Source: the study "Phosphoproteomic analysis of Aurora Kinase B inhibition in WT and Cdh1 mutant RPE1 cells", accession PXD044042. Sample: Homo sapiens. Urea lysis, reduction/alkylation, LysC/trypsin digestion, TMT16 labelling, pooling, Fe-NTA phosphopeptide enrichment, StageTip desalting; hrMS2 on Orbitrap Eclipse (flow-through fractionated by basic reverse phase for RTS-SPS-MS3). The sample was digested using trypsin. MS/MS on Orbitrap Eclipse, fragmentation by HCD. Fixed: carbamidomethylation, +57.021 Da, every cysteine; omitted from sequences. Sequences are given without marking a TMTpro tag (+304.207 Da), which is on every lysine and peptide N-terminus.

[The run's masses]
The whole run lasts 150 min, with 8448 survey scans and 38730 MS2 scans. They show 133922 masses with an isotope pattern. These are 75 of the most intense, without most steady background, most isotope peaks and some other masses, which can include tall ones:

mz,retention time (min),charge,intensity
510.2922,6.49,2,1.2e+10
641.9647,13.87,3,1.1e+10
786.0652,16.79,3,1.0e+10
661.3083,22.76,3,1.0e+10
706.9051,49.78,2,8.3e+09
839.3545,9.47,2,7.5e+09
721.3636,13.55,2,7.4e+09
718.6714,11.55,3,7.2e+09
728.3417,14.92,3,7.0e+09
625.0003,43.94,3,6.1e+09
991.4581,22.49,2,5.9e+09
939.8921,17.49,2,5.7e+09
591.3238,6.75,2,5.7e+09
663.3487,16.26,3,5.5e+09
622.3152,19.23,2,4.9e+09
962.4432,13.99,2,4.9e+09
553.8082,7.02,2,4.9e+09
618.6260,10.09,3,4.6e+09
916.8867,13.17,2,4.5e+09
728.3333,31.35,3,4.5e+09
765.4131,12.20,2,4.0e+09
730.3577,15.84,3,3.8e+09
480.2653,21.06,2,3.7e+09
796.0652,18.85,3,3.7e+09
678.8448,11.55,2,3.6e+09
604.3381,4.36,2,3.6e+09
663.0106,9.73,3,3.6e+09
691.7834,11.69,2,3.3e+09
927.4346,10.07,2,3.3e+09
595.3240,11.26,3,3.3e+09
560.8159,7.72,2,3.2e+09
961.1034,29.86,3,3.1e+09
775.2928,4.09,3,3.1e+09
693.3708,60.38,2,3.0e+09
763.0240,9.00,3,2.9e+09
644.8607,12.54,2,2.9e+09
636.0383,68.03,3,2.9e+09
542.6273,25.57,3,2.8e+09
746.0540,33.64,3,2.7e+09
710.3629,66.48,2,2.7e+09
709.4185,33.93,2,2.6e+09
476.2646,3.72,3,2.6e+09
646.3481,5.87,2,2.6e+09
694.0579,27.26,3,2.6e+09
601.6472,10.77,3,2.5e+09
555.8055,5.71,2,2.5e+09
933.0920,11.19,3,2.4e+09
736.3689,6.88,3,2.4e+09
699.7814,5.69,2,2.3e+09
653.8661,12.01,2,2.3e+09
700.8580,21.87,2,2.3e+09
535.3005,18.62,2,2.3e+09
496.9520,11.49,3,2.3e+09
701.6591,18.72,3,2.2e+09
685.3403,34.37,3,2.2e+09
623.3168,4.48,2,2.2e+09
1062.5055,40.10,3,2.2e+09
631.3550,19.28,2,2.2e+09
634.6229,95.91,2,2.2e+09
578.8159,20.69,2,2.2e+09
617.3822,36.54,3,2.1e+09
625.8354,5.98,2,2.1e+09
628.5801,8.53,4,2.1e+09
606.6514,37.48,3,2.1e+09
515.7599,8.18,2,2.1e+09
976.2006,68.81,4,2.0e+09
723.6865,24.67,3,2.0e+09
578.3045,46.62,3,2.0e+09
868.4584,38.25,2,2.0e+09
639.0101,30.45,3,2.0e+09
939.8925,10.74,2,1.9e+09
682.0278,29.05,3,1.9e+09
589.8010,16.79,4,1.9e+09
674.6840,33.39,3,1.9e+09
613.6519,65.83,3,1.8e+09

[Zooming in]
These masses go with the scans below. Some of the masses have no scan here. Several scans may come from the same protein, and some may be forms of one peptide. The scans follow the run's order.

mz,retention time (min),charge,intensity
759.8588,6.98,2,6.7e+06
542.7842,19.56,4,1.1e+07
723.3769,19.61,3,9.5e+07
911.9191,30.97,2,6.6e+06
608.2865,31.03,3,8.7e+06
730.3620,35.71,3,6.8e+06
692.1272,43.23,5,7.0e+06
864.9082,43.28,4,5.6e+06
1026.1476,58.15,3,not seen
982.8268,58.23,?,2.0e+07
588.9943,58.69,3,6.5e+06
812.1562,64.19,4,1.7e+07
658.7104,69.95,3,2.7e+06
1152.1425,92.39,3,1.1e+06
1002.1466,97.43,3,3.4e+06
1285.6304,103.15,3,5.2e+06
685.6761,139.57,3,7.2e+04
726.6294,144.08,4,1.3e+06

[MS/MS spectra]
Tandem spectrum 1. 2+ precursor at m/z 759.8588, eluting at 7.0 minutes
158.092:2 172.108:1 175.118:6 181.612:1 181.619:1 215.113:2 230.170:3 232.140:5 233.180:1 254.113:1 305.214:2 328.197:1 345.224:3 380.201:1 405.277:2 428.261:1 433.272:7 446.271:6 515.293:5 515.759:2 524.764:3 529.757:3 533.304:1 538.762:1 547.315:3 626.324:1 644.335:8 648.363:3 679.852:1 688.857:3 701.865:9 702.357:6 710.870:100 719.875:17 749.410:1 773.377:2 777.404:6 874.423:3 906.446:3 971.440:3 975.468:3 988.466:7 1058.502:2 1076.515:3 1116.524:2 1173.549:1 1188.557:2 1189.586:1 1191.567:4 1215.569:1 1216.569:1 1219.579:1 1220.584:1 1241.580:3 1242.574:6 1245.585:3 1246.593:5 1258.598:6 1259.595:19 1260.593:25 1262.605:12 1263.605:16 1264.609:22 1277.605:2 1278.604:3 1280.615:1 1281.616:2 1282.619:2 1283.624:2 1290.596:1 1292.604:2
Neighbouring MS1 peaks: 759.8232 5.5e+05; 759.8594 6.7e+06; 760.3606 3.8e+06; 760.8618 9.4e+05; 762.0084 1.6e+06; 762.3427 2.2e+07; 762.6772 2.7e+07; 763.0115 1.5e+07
Interpreted peaks: 175.118: y1+ +R; 232.140: y2+ +G; 345.224: y3+ +I; 446.271: y4+ +T; 433.272: b1+ +Q; 547.315: b2+ +N; 648.363: b3+ +T; 777.404: b4+ +E; 906.446: b5+ +E; 158.092: y1-NH3+; 215.113: y2-NH3+; 328.197: y3-NH3+; 428.261: y4-H2O+; 515.293: y5-H3PO4+; 644.335: y6-H3PO4+; 773.377: y7-H3PO4+; 874.423: y8-H3PO4+; 988.466: y9-H3PO4+; 975.468: b6-H3PO4+; 1076.515: b7-H3PO4+; 405.277: a1+; 749.410: a4+; 710.870: prec-H3PO4++; 305.214: whole tag
Assignment: QNTEES(ph)TIGR [95%]
Source protein: Zinc transporter ZIP10 (SLC39A10, Q9ULF5)

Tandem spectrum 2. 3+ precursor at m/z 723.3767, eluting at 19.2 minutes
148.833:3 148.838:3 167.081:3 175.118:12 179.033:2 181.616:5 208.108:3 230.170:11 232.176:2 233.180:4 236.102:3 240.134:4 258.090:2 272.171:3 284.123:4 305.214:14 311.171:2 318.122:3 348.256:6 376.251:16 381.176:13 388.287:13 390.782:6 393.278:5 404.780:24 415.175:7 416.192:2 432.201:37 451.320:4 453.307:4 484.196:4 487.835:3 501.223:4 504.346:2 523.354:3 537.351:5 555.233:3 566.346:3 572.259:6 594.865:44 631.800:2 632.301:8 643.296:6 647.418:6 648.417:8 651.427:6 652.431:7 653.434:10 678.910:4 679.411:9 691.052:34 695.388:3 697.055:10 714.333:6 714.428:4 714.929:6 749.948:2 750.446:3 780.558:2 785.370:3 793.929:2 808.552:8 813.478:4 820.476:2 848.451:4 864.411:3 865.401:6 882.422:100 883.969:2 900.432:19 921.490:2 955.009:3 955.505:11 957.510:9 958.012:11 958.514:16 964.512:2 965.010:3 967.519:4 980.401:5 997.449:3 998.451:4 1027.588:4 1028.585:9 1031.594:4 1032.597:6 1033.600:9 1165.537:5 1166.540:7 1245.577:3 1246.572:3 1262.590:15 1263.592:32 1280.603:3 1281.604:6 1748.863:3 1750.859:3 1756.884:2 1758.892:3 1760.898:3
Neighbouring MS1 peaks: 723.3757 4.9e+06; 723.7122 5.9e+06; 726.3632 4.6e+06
Interpreted peaks: 175.118: y1+ +R; 432.201: y3+ +PC; 980.401: y9+; 376.251: b1+ +A; 808.552: b2+ +K; 404.780: b2++; 453.307: b3++ +P; 537.351: b5++ +PA; 594.865: b6++ +D; 678.910: b8++ +PA; 714.428: b9++ +A; 749.948: b10++ +A; 318.122: y2-NH3+; 415.175: y3-NH3+; 501.223: y4-H3PO4+; 572.259: y5-H3PO4+; 643.296: y6-H3PO4+; 714.333: y7-H3PO4+; 785.370: y8-H3PO4+; 882.422: y9-H3PO4+; 997.449: y10-H3PO4+; 1165.537: y12-H3PO4+; 1262.590: y13-H3PO4+; 631.800: y13-H3PO4++; 348.256: a1+; 780.558: a2+; 240.134: int. PAA; 258.090: int. PC; 284.123: int. PAD; 311.171: int. PAAA; 381.176: int. PPAD; 305.214: whole tag; 714.929: b9++ isotope; 750.446: b10++ isotope; 998.451: y10-H3PO4+ isotope
Assignment: AKPPADPAAAAS(ph)PCR [99%]
Source protein: Egl nine homolog 1 (EGLN1, Q9GZT9)

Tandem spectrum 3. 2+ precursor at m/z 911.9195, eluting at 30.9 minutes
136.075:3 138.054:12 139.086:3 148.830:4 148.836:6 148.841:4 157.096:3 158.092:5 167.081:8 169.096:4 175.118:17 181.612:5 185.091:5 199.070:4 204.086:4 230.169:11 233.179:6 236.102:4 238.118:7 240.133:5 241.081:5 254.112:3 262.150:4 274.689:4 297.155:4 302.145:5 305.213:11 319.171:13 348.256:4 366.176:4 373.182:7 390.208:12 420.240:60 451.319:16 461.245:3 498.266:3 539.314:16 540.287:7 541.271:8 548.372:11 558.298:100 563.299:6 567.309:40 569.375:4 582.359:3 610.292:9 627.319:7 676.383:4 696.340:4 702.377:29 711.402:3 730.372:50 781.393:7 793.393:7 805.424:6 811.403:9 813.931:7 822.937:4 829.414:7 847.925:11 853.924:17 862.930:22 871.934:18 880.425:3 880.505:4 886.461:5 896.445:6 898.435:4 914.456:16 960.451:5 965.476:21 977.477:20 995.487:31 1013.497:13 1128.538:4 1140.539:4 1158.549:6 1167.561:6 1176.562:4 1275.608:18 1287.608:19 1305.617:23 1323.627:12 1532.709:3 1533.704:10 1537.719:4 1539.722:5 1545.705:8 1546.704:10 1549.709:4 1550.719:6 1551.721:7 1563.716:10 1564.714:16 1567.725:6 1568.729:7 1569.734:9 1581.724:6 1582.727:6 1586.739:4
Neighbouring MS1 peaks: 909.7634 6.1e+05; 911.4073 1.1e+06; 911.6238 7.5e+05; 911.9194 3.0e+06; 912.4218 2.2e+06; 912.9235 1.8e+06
Interpreted peaks: 175.118: y1+ +R; 262.150: y2+ +S; 319.171: y3+ +G; 390.208: y4+ +A; 461.245: y5+ +A; 558.298: y6+ +P; 420.240: b1+ +D; 567.309: b2+ +F; 730.372: b3+ +Y; 914.456: b5+ +PS; 158.092: y1-NH3+; 302.145: y3-NH3+; 373.182: y4-NH3+; 540.287: y6-H2O+; 541.271: y6-NH3+; 627.319: y7-H3PO4+; 811.403: y9-H3PO4+; 898.435: y10-H3PO4+; 995.487: y11-H3PO4+; 1158.549: y12-H3PO4+; 1305.617: y13-H3PO4+; 896.445: b5-H2O+; 1167.561: b8-H3PO4+; 539.314: a2+; 702.377: a3+; 886.461: a5+; 862.930: prec-H3PO4++; 157.096: int. PS-CO; 167.081: int. PS-H2O; 169.096: int. PA; 185.091: int. PS; 240.133: int. PAA; 297.155: int. PAAG; 136.075: imm. Y; 305.213: whole tag
Assignment: DFYPSPSS(ph)PAAGSR [95%]
Source protein: Nuclear factor 1 B-type (NFIB, O00712)

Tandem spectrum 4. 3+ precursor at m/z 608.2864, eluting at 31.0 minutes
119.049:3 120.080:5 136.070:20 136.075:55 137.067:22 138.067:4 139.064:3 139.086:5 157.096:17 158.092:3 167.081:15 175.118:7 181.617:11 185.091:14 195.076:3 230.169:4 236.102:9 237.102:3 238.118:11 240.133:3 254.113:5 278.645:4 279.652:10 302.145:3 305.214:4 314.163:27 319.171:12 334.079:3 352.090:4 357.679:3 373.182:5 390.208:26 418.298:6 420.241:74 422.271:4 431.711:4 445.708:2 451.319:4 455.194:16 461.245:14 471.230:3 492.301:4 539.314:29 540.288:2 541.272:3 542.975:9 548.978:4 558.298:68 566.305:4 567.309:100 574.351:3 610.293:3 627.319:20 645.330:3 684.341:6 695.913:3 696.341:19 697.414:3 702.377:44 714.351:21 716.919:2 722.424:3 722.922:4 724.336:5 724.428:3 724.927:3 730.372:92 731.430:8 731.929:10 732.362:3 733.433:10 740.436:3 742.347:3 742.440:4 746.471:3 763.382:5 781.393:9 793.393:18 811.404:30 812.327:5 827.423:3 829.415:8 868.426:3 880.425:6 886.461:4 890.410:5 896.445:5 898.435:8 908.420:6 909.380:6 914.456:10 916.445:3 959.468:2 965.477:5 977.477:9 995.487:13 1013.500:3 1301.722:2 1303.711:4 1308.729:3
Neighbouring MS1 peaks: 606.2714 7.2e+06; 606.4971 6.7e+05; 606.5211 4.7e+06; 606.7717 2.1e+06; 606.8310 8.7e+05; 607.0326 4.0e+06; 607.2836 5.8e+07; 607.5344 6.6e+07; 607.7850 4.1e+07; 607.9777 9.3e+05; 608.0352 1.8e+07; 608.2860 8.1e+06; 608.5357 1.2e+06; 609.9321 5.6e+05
Same neutral mass as scan 3, at another charge and at about the same time. Recurring here: scan 3's b2+, b3+, b5+, y1+, y3+, y4+, y5+ and y6+.
Interpreted peaks: 175.118: y1+ +R; 319.171: y3+ +GS; 390.208: y4+ +A; 461.245: y5+ +A; 558.298: y6+ +P; 279.652: y6++; 812.327: y8+ +SS(ph); 909.380: y9+ +P; 455.194: y9++; 420.241: b1+ +D; 567.309: b2+ +F; 730.372: b3+ +Y; 827.423: b4+ +P; 914.456: b5+ +S; 158.092: y1-NH3+; 302.145: y3-NH3+; 373.182: y4-NH3+; 540.288: y6-H2O+; 541.272: y6-NH3+; 627.319: y7-H3PO4+; 314.163: y7-H3PO4++; 714.351: y8-H3PO4+; 357.679: y8-H3PO4++; 811.404: y9-H3PO4+; 898.435: y10-H3PO4+; 995.487: y11-H3PO4+; 896.445: b5-H2O+; 539.314: a2+; 702.377: a3+; 886.461: a5+; 157.096: int. PS-CO; 167.081: int. PS-H2O; 185.091: int. PS; 240.133: int. PAA; 334.079: int. PSS(ph)-H2O; 352.090: int. PSS(ph); 120.080: imm. F; 136.075: imm. Y; 305.214: whole tag
Assignment: DFYPSPSS(ph)PAAGSR [85%]
Source protein: Nuclear factor 1 B-type (NFIB, O00712)

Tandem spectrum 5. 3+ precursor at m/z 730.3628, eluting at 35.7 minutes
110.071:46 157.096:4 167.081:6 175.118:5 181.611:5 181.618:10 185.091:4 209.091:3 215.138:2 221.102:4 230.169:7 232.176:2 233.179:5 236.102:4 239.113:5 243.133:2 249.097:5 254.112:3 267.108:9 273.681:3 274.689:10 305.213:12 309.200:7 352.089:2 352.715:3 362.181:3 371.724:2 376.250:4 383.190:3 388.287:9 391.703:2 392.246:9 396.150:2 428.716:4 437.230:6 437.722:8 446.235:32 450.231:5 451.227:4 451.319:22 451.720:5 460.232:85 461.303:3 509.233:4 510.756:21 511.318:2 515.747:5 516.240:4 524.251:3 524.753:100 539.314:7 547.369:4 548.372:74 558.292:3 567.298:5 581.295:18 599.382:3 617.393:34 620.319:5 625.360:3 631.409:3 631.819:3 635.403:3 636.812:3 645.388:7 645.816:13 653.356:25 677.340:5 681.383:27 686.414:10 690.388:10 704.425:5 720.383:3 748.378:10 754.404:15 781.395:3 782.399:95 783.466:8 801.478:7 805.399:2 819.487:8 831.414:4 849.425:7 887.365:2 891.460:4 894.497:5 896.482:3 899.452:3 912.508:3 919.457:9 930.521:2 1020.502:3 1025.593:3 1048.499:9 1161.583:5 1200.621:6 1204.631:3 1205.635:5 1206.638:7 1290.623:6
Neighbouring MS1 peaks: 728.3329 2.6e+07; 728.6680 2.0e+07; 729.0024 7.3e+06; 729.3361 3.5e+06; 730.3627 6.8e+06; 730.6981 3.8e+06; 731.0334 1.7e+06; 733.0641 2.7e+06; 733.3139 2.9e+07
Interpreted peaks: 451.319: y1+ +K; 548.372: y2+ +P; 274.689: y2++; 899.452: y5+ +PSS(ph); 450.231: y5++; 392.246: b1+ +S; 539.314: b2+ +F; 653.356: b3+ +N; 782.399: b4+ +E; 919.457: b5+ +H; 460.232: b5++; 1048.499: b6+ +E; 524.753: b6++; 1161.583: b7+ +L; 581.295: b7++; 1290.623: b8+ +E; 645.816: b8++; 617.393: y3-H3PO4+; 309.200: y3-H3PO4++; 704.425: y4-H3PO4+; 352.715: y4-H3PO4++; 801.478: y5-H3PO4+; 930.521: y6-H3PO4+; 451.227: b5-H2O++; 451.720: b5-NH3++; 515.747: b6-H2O++; 516.240: b6-NH3++; 636.812: b8-H2O++; 511.318: a2+; 625.360: a3+; 754.404: a4+; 891.460: a5+; 1020.502: a6+; 157.096: int. PS-CO; 167.081: int. PS-H2O; 185.091: int. PS; 215.138: int. EL-CO; 239.113: int. EH-CO; 243.133: int. EL; 249.097: int. EH-H2O; 267.108: int. EH; 352.089: int. PSS(ph); 396.150: int. EHE; 509.233: int. EHEL; 110.071: imm. H; 305.213: whole tag
Assignment: SFNEHELEPSS(ph)PK [90%]; alternatively SFNEHELEPS(ph)SPK [5%]
These differ only in where the modification sits.
Source protein: PHD finger protein 6 (PHF6, Q8IWS0)

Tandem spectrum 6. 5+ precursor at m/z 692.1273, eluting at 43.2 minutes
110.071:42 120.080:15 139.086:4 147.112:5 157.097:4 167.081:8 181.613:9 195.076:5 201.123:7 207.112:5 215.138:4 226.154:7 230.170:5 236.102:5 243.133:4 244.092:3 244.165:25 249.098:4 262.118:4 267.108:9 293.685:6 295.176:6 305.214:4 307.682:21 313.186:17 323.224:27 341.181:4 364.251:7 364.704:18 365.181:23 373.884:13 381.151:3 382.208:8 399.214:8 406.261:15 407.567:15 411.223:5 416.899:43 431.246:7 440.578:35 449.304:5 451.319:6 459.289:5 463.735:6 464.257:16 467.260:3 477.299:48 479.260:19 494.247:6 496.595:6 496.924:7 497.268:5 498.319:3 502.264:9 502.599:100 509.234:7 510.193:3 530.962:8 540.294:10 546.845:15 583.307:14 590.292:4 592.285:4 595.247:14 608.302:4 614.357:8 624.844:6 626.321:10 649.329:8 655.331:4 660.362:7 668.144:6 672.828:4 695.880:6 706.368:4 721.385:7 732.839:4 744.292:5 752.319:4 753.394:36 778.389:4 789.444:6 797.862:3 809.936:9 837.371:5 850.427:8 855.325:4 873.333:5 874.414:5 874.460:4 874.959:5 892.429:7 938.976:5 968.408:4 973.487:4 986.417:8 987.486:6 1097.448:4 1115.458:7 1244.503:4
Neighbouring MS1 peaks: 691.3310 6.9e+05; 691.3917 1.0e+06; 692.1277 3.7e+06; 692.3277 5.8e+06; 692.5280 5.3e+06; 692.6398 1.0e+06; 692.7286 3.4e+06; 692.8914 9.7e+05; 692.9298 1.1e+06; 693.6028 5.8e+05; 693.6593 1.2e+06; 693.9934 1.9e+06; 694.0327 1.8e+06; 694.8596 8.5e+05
Interpreted peaks: 451.319: y1+ +K; 406.261: b1+ +T; 477.299: b2+ +A; 614.357: b3+ +H; 307.682: b3++; 364.704: b4++ +N; 850.427: y12-H2O++; 459.289: b2-H2O+; 399.214: b5-H3PO4++; 463.735: b6-H3PO4++; 592.285: b9-H3PO4++; 449.304: a2+; 381.151: int. NEH; 509.234: int. EHEL; 510.193: int. NEHE; 110.071: imm. H; 120.080: imm. F; 305.214: whole tag
Assignment: TAHNS(ph)EAADLEESFNEHELEPSSPK [90%]
Source protein: a variant or close relative of PHD finger protein 6 (PHF6, Q8IWS0)

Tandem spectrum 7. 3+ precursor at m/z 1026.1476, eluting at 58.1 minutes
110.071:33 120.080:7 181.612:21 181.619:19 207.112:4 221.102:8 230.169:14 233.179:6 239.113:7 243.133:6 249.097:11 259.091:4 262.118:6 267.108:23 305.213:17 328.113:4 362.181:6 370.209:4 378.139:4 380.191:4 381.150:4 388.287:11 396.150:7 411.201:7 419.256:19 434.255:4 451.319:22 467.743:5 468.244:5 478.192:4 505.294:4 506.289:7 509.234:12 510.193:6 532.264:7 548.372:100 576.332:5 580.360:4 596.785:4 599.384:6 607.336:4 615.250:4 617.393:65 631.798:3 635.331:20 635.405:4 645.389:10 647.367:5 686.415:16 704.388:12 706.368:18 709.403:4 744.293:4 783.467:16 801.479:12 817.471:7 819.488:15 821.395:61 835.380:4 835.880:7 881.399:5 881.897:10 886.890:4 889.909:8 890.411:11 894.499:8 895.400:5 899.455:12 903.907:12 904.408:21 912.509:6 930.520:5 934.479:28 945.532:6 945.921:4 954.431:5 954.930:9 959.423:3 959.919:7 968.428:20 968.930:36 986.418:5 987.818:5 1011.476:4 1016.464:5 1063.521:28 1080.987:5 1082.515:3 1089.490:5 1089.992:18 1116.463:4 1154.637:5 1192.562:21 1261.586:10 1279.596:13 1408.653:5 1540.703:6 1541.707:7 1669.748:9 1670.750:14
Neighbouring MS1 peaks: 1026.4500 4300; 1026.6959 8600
Against scan 5, the neutral mass is about 887.35 Da heavier. Recurring here: scan 5's y1+, y2+ and y5+. Shifted by that mass, divided by the ion's charge: that scan's b1+ to 1279.596 (b9+ here), b3+ to 1540.703 (b11+ here), b4+ to 1669.748 (b12+ here), b5++ to 903.907 (b13++ here), b6++ to 968.428 (b14++ here).
Interpreted peaks: 451.319: y1+ +K; 548.372: y2+ +P; 635.405: y3+ +S; 899.455: y5+ +PS(ph); 419.256: b1+ +N; 506.289: b2+ +S; 635.331: b3+ +E; 706.368: b4+ +A; 821.395: b5+ +D; 934.479: b6+ +L; 1063.521: b7+ +E; 1192.562: b8+ +E; 1279.596: b9+ +S; 1540.703: b11+ +FN; 1669.748: b12+ +E; 903.907: b13++ +H; 968.428: b14++ +E; 1089.490: b16++ +LE; 617.393: y3-H2O+; 801.479: y5-H3PO4+; 930.520: y6-H3PO4+; 1011.476: y6-NH3+; 890.411: y12-H2O++; 1261.586: b9-H2O+; 1408.653: b10-H2O+; 895.400: b13-NH3++; 959.423: b14-H2O++; 959.919: b14-NH3++; 1016.464: b15-NH3++; 1080.987: b16-NH3++; 607.336: a3+; 239.113: int. EH-CO; 243.133: int. LE; 249.097: int. EH-H2O; 259.091: int. EE; 262.118: int. FN; 267.108: int. EH; 362.181: int. HEL-H2O; 378.139: int. EHE-H2O; 380.191: int. HEL; 381.150: int. NEH; 396.150: int. EHE; 478.192: int. ESFN; 509.234: int. EHEL; 510.193: int. NEHE; 110.071: imm. H; 120.080: imm. F; 305.213: whole tag; 904.408: b13++ isotope; 968.930: b14++ isotope; 1541.707: b11+ isotope; 1670.750: b12+ isotope
Assignment: NSEADLEESFNEHELEPS(ph)SPK [60%]; alternatively NSEADLEESFNEHELEPSS(ph)PK [40%]
These differ only in where the modification sits.
Source protein: PHD finger protein 6 (PHF6, Q8IWS0)

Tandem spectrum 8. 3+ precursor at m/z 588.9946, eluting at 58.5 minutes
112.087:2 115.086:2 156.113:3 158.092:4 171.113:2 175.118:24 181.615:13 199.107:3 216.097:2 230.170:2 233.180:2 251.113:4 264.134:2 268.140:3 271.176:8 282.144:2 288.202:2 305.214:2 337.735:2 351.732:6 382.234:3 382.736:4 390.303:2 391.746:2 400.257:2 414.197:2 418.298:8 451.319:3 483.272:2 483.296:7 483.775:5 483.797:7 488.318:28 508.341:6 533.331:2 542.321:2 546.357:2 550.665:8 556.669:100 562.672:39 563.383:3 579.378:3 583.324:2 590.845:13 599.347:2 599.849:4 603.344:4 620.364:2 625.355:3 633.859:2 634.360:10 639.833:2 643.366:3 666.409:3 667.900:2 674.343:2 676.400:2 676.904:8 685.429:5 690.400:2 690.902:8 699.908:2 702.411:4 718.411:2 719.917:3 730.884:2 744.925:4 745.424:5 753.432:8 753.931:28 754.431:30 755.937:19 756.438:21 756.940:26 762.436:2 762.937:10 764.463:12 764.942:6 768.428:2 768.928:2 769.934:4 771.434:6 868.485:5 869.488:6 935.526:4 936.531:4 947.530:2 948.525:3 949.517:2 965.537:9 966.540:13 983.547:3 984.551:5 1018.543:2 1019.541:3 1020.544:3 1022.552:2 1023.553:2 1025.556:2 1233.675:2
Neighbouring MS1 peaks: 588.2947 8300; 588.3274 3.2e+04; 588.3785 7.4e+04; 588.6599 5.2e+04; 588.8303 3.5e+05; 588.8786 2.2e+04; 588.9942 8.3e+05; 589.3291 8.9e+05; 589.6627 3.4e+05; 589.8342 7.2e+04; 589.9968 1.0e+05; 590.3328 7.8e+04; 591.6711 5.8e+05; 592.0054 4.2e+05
Interpreted peaks: 175.118: y1+ +R; 288.202: y2+ +I; 488.318: y4+ +SI; 603.344: y5+ +D; 702.411: y6+ +V; 674.343: y11++; 418.298: b1+ +L; 546.357: b2+ +Q; 351.732: b3++ +R; 400.257: b4++ +P; 158.092: y1-NH3+; 271.176: y2-NH3+; 771.434: y7-H3PO4+; 868.485: y8-H3PO4+; 965.537: y9-H3PO4+; 483.272: y9-H3PO4++; 625.355: y11-H3PO4++; 685.429: b3-NH3+; 391.746: b4-NH3++; 483.296: b6-H3PO4++; 633.859: b9-H3PO4++; 690.400: b10-H3PO4++; 390.303: a1+; 112.087: imm. R-NH3; 305.214: whole tag; 483.797: b6-H3PO4++ isotope
Assignment: LQRPPS(ph)VDSIIR [99%]
Source protein: Centrosome and spindle pole-associated protein 1 (CSPP1, Q1MSJ5)

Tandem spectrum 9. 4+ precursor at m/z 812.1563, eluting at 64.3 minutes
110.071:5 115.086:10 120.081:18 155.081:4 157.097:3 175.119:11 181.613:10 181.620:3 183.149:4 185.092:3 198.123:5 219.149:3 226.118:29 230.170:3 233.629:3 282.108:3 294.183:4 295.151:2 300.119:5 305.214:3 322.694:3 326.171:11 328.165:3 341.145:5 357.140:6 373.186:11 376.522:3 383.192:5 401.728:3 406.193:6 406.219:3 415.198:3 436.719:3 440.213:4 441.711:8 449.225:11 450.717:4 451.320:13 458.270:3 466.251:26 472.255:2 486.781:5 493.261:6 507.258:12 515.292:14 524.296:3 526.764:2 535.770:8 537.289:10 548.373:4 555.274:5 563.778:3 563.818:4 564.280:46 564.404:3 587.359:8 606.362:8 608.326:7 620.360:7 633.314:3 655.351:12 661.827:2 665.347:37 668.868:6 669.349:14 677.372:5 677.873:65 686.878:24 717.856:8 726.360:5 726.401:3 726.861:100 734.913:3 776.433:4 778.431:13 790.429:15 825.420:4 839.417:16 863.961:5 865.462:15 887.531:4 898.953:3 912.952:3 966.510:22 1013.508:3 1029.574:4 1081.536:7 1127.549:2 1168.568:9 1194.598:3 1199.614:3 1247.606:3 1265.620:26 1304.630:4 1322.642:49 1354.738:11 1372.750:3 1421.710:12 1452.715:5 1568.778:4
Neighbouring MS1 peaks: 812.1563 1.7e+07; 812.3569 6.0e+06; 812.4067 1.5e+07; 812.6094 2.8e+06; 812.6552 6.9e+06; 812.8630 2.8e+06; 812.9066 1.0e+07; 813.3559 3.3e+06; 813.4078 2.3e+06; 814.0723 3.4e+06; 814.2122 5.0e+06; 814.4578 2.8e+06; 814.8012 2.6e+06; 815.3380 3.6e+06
Interpreted peaks: 175.119: y1+ +R; 466.251: y4+ +PGH; 233.629: y4++; 537.289: y5+ +A; 608.326: y6+ +A; 665.347: y7+ +G; 778.431: y8+ +L; 865.462: y9+ +S; 966.510: y10+ +T; 1081.536: y11+ +D; 1168.568: y12+ +S; 1265.620: y13+ +P; 633.314: y13++; 1322.642: y14+ +G; 661.827: y14++; 1421.710: y15+ +V; 1568.778: y16+ +F; 415.198: b5++; 450.717: b6++ +A; 1013.508: b7+ +L; 507.258: b7++; 535.770: b8++ +G; 1127.549: b9+ +G; 564.280: b9++; 669.349: b11++ +PL; 1452.715: b12+ +D; 726.861: b12++; 839.417: b14++ +PQ; 912.952: b15++ +F; 295.151: y2-NH3+; 449.225: y4-NH3+; 1247.606: y13-H2O+; 1304.630: y14-H2O+; 587.359: b3-H3PO4+; 294.183: b3-H3PO4++; 322.694: b4-H3PO4++; 406.193: b5-H2O++; 401.728: b6-H3PO4++; 441.711: b6-H2O++; 458.270: b7-H3PO4++; 486.781: b8-H3PO4++; 526.764: b8-H2O++; 1029.574: b9-H3PO4+; 515.292: b9-H3PO4++; 555.274: b9-H2O++; 563.818: b10-H3PO4++; 620.360: b11-H3PO4++; 1354.738: b12-H3PO4+; 677.873: b12-H3PO4++; 717.856: b12-H2O++; 726.401: b13-H3PO4++; 790.429: b14-H3PO4++; 863.961: b15-H3PO4++; 155.081: int. GP; 157.097: int. VG; 185.092: int. PS; 198.123: int. PQ-CO; 226.118: int. PQ; 282.108: int. PSD-H2O; 300.119: int. PSD; 326.171: int. PLD; 341.145: int. DPQ; 357.140: int. GPSD; 373.186: int. PQF; 383.192: int. GPLD; 472.255: int. PQFV; 110.071: imm. H; 120.081: imm. F; 305.214: whole tag
Assignment: RGS(ph)GSALGGPLDPQFVGPSDTSLGAAPGHR [95%]
Source protein: FYVE, RhoGEF and PH domain-containing protein 1 (FGD1, P98174)

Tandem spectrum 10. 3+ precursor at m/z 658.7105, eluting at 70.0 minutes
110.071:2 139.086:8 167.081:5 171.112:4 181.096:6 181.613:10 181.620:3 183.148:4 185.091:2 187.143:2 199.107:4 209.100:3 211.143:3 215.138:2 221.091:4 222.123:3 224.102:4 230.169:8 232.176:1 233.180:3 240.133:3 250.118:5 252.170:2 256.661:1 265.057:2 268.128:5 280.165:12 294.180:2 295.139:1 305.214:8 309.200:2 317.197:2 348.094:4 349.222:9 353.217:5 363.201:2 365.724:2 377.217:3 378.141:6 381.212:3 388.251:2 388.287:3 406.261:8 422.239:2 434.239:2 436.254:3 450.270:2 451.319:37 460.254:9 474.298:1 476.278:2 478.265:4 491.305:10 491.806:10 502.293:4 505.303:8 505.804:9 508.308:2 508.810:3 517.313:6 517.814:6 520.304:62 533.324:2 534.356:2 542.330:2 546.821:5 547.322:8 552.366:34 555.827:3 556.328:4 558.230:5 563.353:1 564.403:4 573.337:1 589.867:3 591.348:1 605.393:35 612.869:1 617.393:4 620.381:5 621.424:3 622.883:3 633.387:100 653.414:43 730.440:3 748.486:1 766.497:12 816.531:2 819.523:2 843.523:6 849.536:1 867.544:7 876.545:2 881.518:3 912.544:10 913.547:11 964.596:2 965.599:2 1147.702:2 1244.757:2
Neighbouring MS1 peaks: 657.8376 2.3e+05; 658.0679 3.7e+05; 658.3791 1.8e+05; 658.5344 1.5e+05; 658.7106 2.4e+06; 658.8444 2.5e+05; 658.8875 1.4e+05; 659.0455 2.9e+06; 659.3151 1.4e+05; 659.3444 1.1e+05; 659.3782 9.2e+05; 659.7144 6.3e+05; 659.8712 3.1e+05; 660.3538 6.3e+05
Interpreted peaks: 451.319: y1+ +K; 552.366: y2+ +T; 653.414: y3+ +T; 766.497: y4+ +L; 867.544: y5+ +T; 964.596: y6+ +P; 406.261: b1+ +T; 520.304: b2+ +N; 633.387: b3+ +I; 730.440: b4+ +P; 843.523: b5+ +L; 534.356: y2-H2O+; 748.486: y4-H2O+; 849.536: y5-H2O+; 517.313: y7-H3PO4++; 502.293: b2-H2O+; 912.544: b6-H3PO4+; 605.393: a3+; 171.112: int. PT-CO; 181.096: int. PT-H2O; 183.148: int. IP-CO; 187.143: int. TL-CO; 199.107: int. PT; 211.143: int. IP; 215.138: int. TL; 265.057: int. S(ph)P; 378.141: int. PLS(ph); 305.214: whole tag; 517.814: y7-H3PO4++ isotope; 913.547: b6-H3PO4+ isotope; 965.599: y6+ isotope
Assignment: TNIPLS(ph)PTLTTK [99%]
Source protein: Methyl-CpG-binding domain protein 5 (MBD5, Q9P267)

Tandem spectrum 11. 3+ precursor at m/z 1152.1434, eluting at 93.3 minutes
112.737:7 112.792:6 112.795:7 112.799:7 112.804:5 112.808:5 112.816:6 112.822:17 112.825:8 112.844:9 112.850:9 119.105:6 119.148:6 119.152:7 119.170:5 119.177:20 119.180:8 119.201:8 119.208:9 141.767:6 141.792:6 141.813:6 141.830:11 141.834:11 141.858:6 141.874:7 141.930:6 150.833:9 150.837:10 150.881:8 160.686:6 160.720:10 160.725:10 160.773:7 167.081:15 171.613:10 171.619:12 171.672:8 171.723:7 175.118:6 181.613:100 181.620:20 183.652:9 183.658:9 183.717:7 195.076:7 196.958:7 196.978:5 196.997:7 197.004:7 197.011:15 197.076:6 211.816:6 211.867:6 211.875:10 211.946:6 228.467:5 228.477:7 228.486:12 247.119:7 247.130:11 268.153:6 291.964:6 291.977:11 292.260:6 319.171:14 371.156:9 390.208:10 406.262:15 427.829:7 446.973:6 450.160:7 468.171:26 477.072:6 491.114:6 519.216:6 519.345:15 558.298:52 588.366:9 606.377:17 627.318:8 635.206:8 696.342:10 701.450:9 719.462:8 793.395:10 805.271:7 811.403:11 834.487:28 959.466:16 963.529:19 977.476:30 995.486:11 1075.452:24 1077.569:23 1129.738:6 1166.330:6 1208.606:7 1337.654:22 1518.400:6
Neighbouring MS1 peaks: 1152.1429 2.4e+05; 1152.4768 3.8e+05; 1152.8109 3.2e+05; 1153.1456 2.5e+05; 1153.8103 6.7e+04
Interpreted peaks: 175.118: y1+ +R; 319.171: y3+ +GS; 390.208: y4+ +A; 558.298: y6+ +PA; 406.262: b1+ +T; 519.345: b2+ +I; 606.377: b3+ +S; 719.462: b4+ +I; 834.487: b5+ +D; 963.529: b6+ +E; 1077.569: b7+ +N; 1208.606: b8+ +M; 1337.654: b9+ +E; 627.318: y7-H3PO4+; 811.403: y9-H3PO4+; 1075.452: y11-H3PO4+; 588.366: b3-H2O+; 701.450: b4-H2O+; 371.156: int. PTGD; 635.206: int. PS(ph)PTGD
Assignment: TISIDENMEPS(ph)PTGDFYPS(ph)PSS(ph)PAAGSR [35%]; alternatively TISIDENMEPSPTGDFY(ph)PS(ph)PSS(ph)PAAGSR [20%]; alternatively TISIDENMEPS(ph)PTGDFY(ph)PSPSS(ph)PAAGSR [15%]; alternatively TISIDENMEPS(ph)PT(ph)GDFYPSPSS(ph)PAAGSR [10%]
These differ only in where the modification sits.
Source protein: Nuclear factor 1 B-type (NFIB, O00712)

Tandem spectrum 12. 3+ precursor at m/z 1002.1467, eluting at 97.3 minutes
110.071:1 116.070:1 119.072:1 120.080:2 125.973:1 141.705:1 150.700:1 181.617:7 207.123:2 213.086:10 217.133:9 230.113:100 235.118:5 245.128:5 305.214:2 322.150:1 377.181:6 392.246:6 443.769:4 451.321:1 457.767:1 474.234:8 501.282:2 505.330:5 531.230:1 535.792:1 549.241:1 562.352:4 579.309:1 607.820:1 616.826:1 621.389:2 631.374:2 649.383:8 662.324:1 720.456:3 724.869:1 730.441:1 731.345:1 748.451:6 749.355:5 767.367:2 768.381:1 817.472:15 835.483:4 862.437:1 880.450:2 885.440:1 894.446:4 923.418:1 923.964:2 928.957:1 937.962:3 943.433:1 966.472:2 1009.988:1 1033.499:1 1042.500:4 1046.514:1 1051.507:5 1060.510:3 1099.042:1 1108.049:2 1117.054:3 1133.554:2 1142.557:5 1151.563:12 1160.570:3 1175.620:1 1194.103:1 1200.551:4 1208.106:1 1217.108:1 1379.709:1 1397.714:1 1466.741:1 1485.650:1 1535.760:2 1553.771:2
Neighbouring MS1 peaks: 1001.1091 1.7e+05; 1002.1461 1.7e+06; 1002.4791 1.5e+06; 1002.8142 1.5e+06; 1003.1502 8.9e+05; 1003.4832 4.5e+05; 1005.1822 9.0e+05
Interpreted peaks: 451.321: y1+ +K; 535.792: y6++; 579.309: y7++ +S; 1108.049: y19++; 392.246: b1+ +S; 1099.042: y19-H2O++; 1142.557: y20-H3PO4++; 305.214: whole tag
Assignment: SSGSS(ph)SSGLGTVSNSPASQRT(ph)PGK [10%]; alternatively SSGSSS(ph)SGLGTVSNSPASQRT(ph)PGK [10%]; alternatively SSGSSSS(ph)GLGTVSNSPASQRT(ph)PGK [10%]; alternatively SSGSSSSGLGTVSNS(ph)PASQRT(ph)PGK [10%]
These differ only in where the modification sits.
Source protein: Histone lysine demethylase PHF8 (PHF8, Q9UPP1), if the peptide is right

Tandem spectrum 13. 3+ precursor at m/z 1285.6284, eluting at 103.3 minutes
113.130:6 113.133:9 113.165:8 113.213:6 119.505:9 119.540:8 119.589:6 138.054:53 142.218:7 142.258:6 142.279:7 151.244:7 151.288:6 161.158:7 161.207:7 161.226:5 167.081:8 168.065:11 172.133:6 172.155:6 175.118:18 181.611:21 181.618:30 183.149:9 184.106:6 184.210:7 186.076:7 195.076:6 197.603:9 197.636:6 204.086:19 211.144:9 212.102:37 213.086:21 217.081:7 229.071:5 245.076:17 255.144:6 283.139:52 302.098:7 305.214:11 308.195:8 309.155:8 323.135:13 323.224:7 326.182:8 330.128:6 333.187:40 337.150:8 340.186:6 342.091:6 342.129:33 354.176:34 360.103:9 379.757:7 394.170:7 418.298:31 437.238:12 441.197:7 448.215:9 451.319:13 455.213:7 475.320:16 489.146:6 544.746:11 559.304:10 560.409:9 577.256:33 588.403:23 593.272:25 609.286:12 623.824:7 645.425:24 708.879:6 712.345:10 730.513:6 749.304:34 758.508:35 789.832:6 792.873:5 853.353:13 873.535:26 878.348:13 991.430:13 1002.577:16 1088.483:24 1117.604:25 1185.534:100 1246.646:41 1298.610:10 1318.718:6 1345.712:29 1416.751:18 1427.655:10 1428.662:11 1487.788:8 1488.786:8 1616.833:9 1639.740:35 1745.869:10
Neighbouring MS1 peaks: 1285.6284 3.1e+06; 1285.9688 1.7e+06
Interpreted peaks: 175.118: y1+ +R; 1088.483: y10+; 544.746: y10++; 1185.534: y11+ +P; 593.272: y11++; 418.298: b1+ +L; 475.320: b2+ +G; 588.403: b3+ +L; 560.409: a3+; 305.214: whole tag
Assignment: LGLHPAGAT(ph)AHACRGMTSIRARPGLTS(ph)AM(ox)LGSR [15%]; alternatively LGLHPAGAT(ph)AHACRGMTSIRARPGLTSAM(ox)LGS(ph)R [15%]; alternatively LGLHPAGAT(ph)AHACRGMTSIRARPGLT(ph)SAM(ox)LGSR [5%]; alternatively LGLHPAGATAHACRGMTS(ph)IRARPGLTS(ph)AM(ox)LGSR [5%]
These differ only in where the modification sits.
Source protein: Isoform 4 of 4-hydroxybenzoate polyprenyltransferase, mitochondrial (COQ2, Q96H96-4), if the peptide is right

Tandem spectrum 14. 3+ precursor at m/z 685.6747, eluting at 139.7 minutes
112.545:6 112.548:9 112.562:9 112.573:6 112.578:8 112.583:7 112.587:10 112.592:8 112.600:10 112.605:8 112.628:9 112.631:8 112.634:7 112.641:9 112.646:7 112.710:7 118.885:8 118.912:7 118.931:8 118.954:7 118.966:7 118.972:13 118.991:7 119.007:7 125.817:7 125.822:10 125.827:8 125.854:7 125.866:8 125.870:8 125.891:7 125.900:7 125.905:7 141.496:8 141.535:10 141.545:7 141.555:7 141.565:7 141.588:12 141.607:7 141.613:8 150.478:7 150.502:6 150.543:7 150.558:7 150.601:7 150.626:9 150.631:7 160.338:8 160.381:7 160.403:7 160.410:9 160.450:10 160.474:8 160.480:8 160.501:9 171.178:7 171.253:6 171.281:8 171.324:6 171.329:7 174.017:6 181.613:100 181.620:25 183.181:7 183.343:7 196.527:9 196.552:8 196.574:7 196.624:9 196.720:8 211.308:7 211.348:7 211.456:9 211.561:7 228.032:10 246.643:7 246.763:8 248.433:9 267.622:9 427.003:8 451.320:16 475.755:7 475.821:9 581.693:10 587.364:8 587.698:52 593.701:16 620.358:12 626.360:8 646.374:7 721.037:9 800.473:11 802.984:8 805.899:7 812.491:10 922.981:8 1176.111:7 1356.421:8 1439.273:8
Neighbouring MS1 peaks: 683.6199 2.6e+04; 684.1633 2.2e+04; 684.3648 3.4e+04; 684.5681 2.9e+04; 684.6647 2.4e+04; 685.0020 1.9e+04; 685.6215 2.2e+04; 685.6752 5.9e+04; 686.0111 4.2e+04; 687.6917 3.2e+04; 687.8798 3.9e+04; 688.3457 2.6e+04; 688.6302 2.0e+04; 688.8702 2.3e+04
Interpreted peaks: none
Assignment: unidentified

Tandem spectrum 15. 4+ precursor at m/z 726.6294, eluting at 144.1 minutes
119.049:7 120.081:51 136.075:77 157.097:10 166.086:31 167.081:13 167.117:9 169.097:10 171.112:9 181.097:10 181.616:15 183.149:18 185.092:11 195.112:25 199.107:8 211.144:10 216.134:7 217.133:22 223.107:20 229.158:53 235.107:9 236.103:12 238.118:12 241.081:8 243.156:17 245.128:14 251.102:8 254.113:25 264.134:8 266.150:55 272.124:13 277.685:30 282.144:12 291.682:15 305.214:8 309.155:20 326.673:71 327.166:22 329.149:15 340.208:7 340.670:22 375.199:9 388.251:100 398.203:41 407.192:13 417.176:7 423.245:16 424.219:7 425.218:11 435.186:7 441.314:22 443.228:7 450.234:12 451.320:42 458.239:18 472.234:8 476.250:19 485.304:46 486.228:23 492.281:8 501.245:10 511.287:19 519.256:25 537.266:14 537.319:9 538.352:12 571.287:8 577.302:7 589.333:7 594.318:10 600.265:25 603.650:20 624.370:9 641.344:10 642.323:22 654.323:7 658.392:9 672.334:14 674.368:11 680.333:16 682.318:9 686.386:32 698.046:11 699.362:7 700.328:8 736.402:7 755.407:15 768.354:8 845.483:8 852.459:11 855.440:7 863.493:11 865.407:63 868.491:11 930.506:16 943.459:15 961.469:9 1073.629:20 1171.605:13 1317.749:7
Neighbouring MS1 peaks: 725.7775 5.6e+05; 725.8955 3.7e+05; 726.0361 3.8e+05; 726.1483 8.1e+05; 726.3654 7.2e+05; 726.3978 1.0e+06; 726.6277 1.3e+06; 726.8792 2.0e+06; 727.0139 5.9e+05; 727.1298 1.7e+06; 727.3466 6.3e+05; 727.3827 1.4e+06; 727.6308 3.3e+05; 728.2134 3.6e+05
Interpreted peaks: 166.086: y1+ +F; 329.149: y2+ +Y; 600.265: y5+ +PSS; 768.354: y7+ +PA; 865.407: y8+ +P; 486.228: b1+ +T(ph); 680.333: b3+ +PP; 961.469: b6+ +PPS; 1171.605: b8+ +PL; 485.304: b2-H3PO4+; 863.493: b6-H3PO4+; 943.459: b6-H2O+; 1073.629: b8-H3PO4+; 1317.749: b10-H3PO4+; 254.113: int. PSS-H2O; 264.134: int. PPS-H2O; 266.150: int. PPA; 272.124: int. PSS; 282.144: int. PPS; 309.155: int. PTQ-H2O; 327.166: int. PTQ; 398.203: int. PTQA; 435.186: int. PSSY; 443.228: int. PFPT; 450.234: int. PPAPS; 476.250: int. PPPPS; 492.281: int. PPSPL; 511.287: int. PTQAI; 537.266: int. PPAPSS; 571.287: int. PFPTQ; 589.333: int. PPPSPL; 624.370: int. PTQAIL; 642.323: int. PFPTQA; 120.081: imm. F; 136.075: imm. Y; 305.214: whole tag
Assignment: T(ph)PPPPSPLPFPTQAILPPAPSSYF [90%]
Source protein: Nuclear factor 1 B-type (NFIB, O00712)

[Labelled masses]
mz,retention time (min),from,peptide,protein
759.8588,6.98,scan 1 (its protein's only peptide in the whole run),QNTEES(ph)TIGR,SLC39A10 (rests on one peptide)
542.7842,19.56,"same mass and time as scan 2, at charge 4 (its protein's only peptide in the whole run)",AKPPADPAAAAS(ph)PCR,EGLN1 (rests on one peptide)
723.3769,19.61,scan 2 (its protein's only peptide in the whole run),AKPPADPAAAAS(ph)PCR,EGLN1 (rests on one peptide)
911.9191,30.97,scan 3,DFYPSPSS(ph)PAAGSR,NFIB
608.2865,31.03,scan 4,DFYPSPSS(ph)PAAGSR,NFIB
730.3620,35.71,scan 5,SFNEHELEPSS(ph)PK (site uncertain),PHF6
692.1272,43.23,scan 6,TAHNS(ph)EAADLEESFNEHELEPSSPK,a variant or close relative of PHF6
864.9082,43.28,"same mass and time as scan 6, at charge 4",TAHNS(ph)EAADLEESFNEHELEPSSPK,a variant or close relative of PHF6
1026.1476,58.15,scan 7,NSEADLEESFNEHELEPS(ph)SPK (site uncertain),PHF6
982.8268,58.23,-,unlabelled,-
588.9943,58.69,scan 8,LQRPPS(ph)VDSIIR,CSPP1
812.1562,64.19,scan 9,RGS(ph)GSALGGPLDPQFVGPSDTSLGAAPGHR,FGD1
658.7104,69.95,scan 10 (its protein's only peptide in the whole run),TNIPLS(ph)PTLTTK,MBD5 (rests on one peptide)
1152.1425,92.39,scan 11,TISIDENMEPS(ph)PTGDFYPS(ph)PSS(ph)PAAGSR (site uncertain),NFIB
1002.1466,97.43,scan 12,SSGSS(ph)SSGLGTVSNSPASQRT(ph)PGK (only a guess),"PHF8, if the peptide is right"
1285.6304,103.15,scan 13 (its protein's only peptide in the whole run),LGLHPAGAT(ph)AHACRGMTSIRARPGLTS(ph)AM(ox)LGSR (only a guess),"COQ2, if the peptide is right (rests on one peptide)"
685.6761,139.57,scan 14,unlabelled,-
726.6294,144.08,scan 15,T(ph)PPPPSPLPFPTQAILPPAPSSYF,NFIB

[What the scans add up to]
- Scans 3, 4, 11 and 15: 3 peptides of Nuclear factor 1 B-type (NFIB, O00712). These scans cover residues 274-301 and 359-382 of its 420 residues.
- Scans 5, 6 and 7: 3 peptides of PHD finger protein 6 (PHF6, Q8IWS0) or of its close relatives.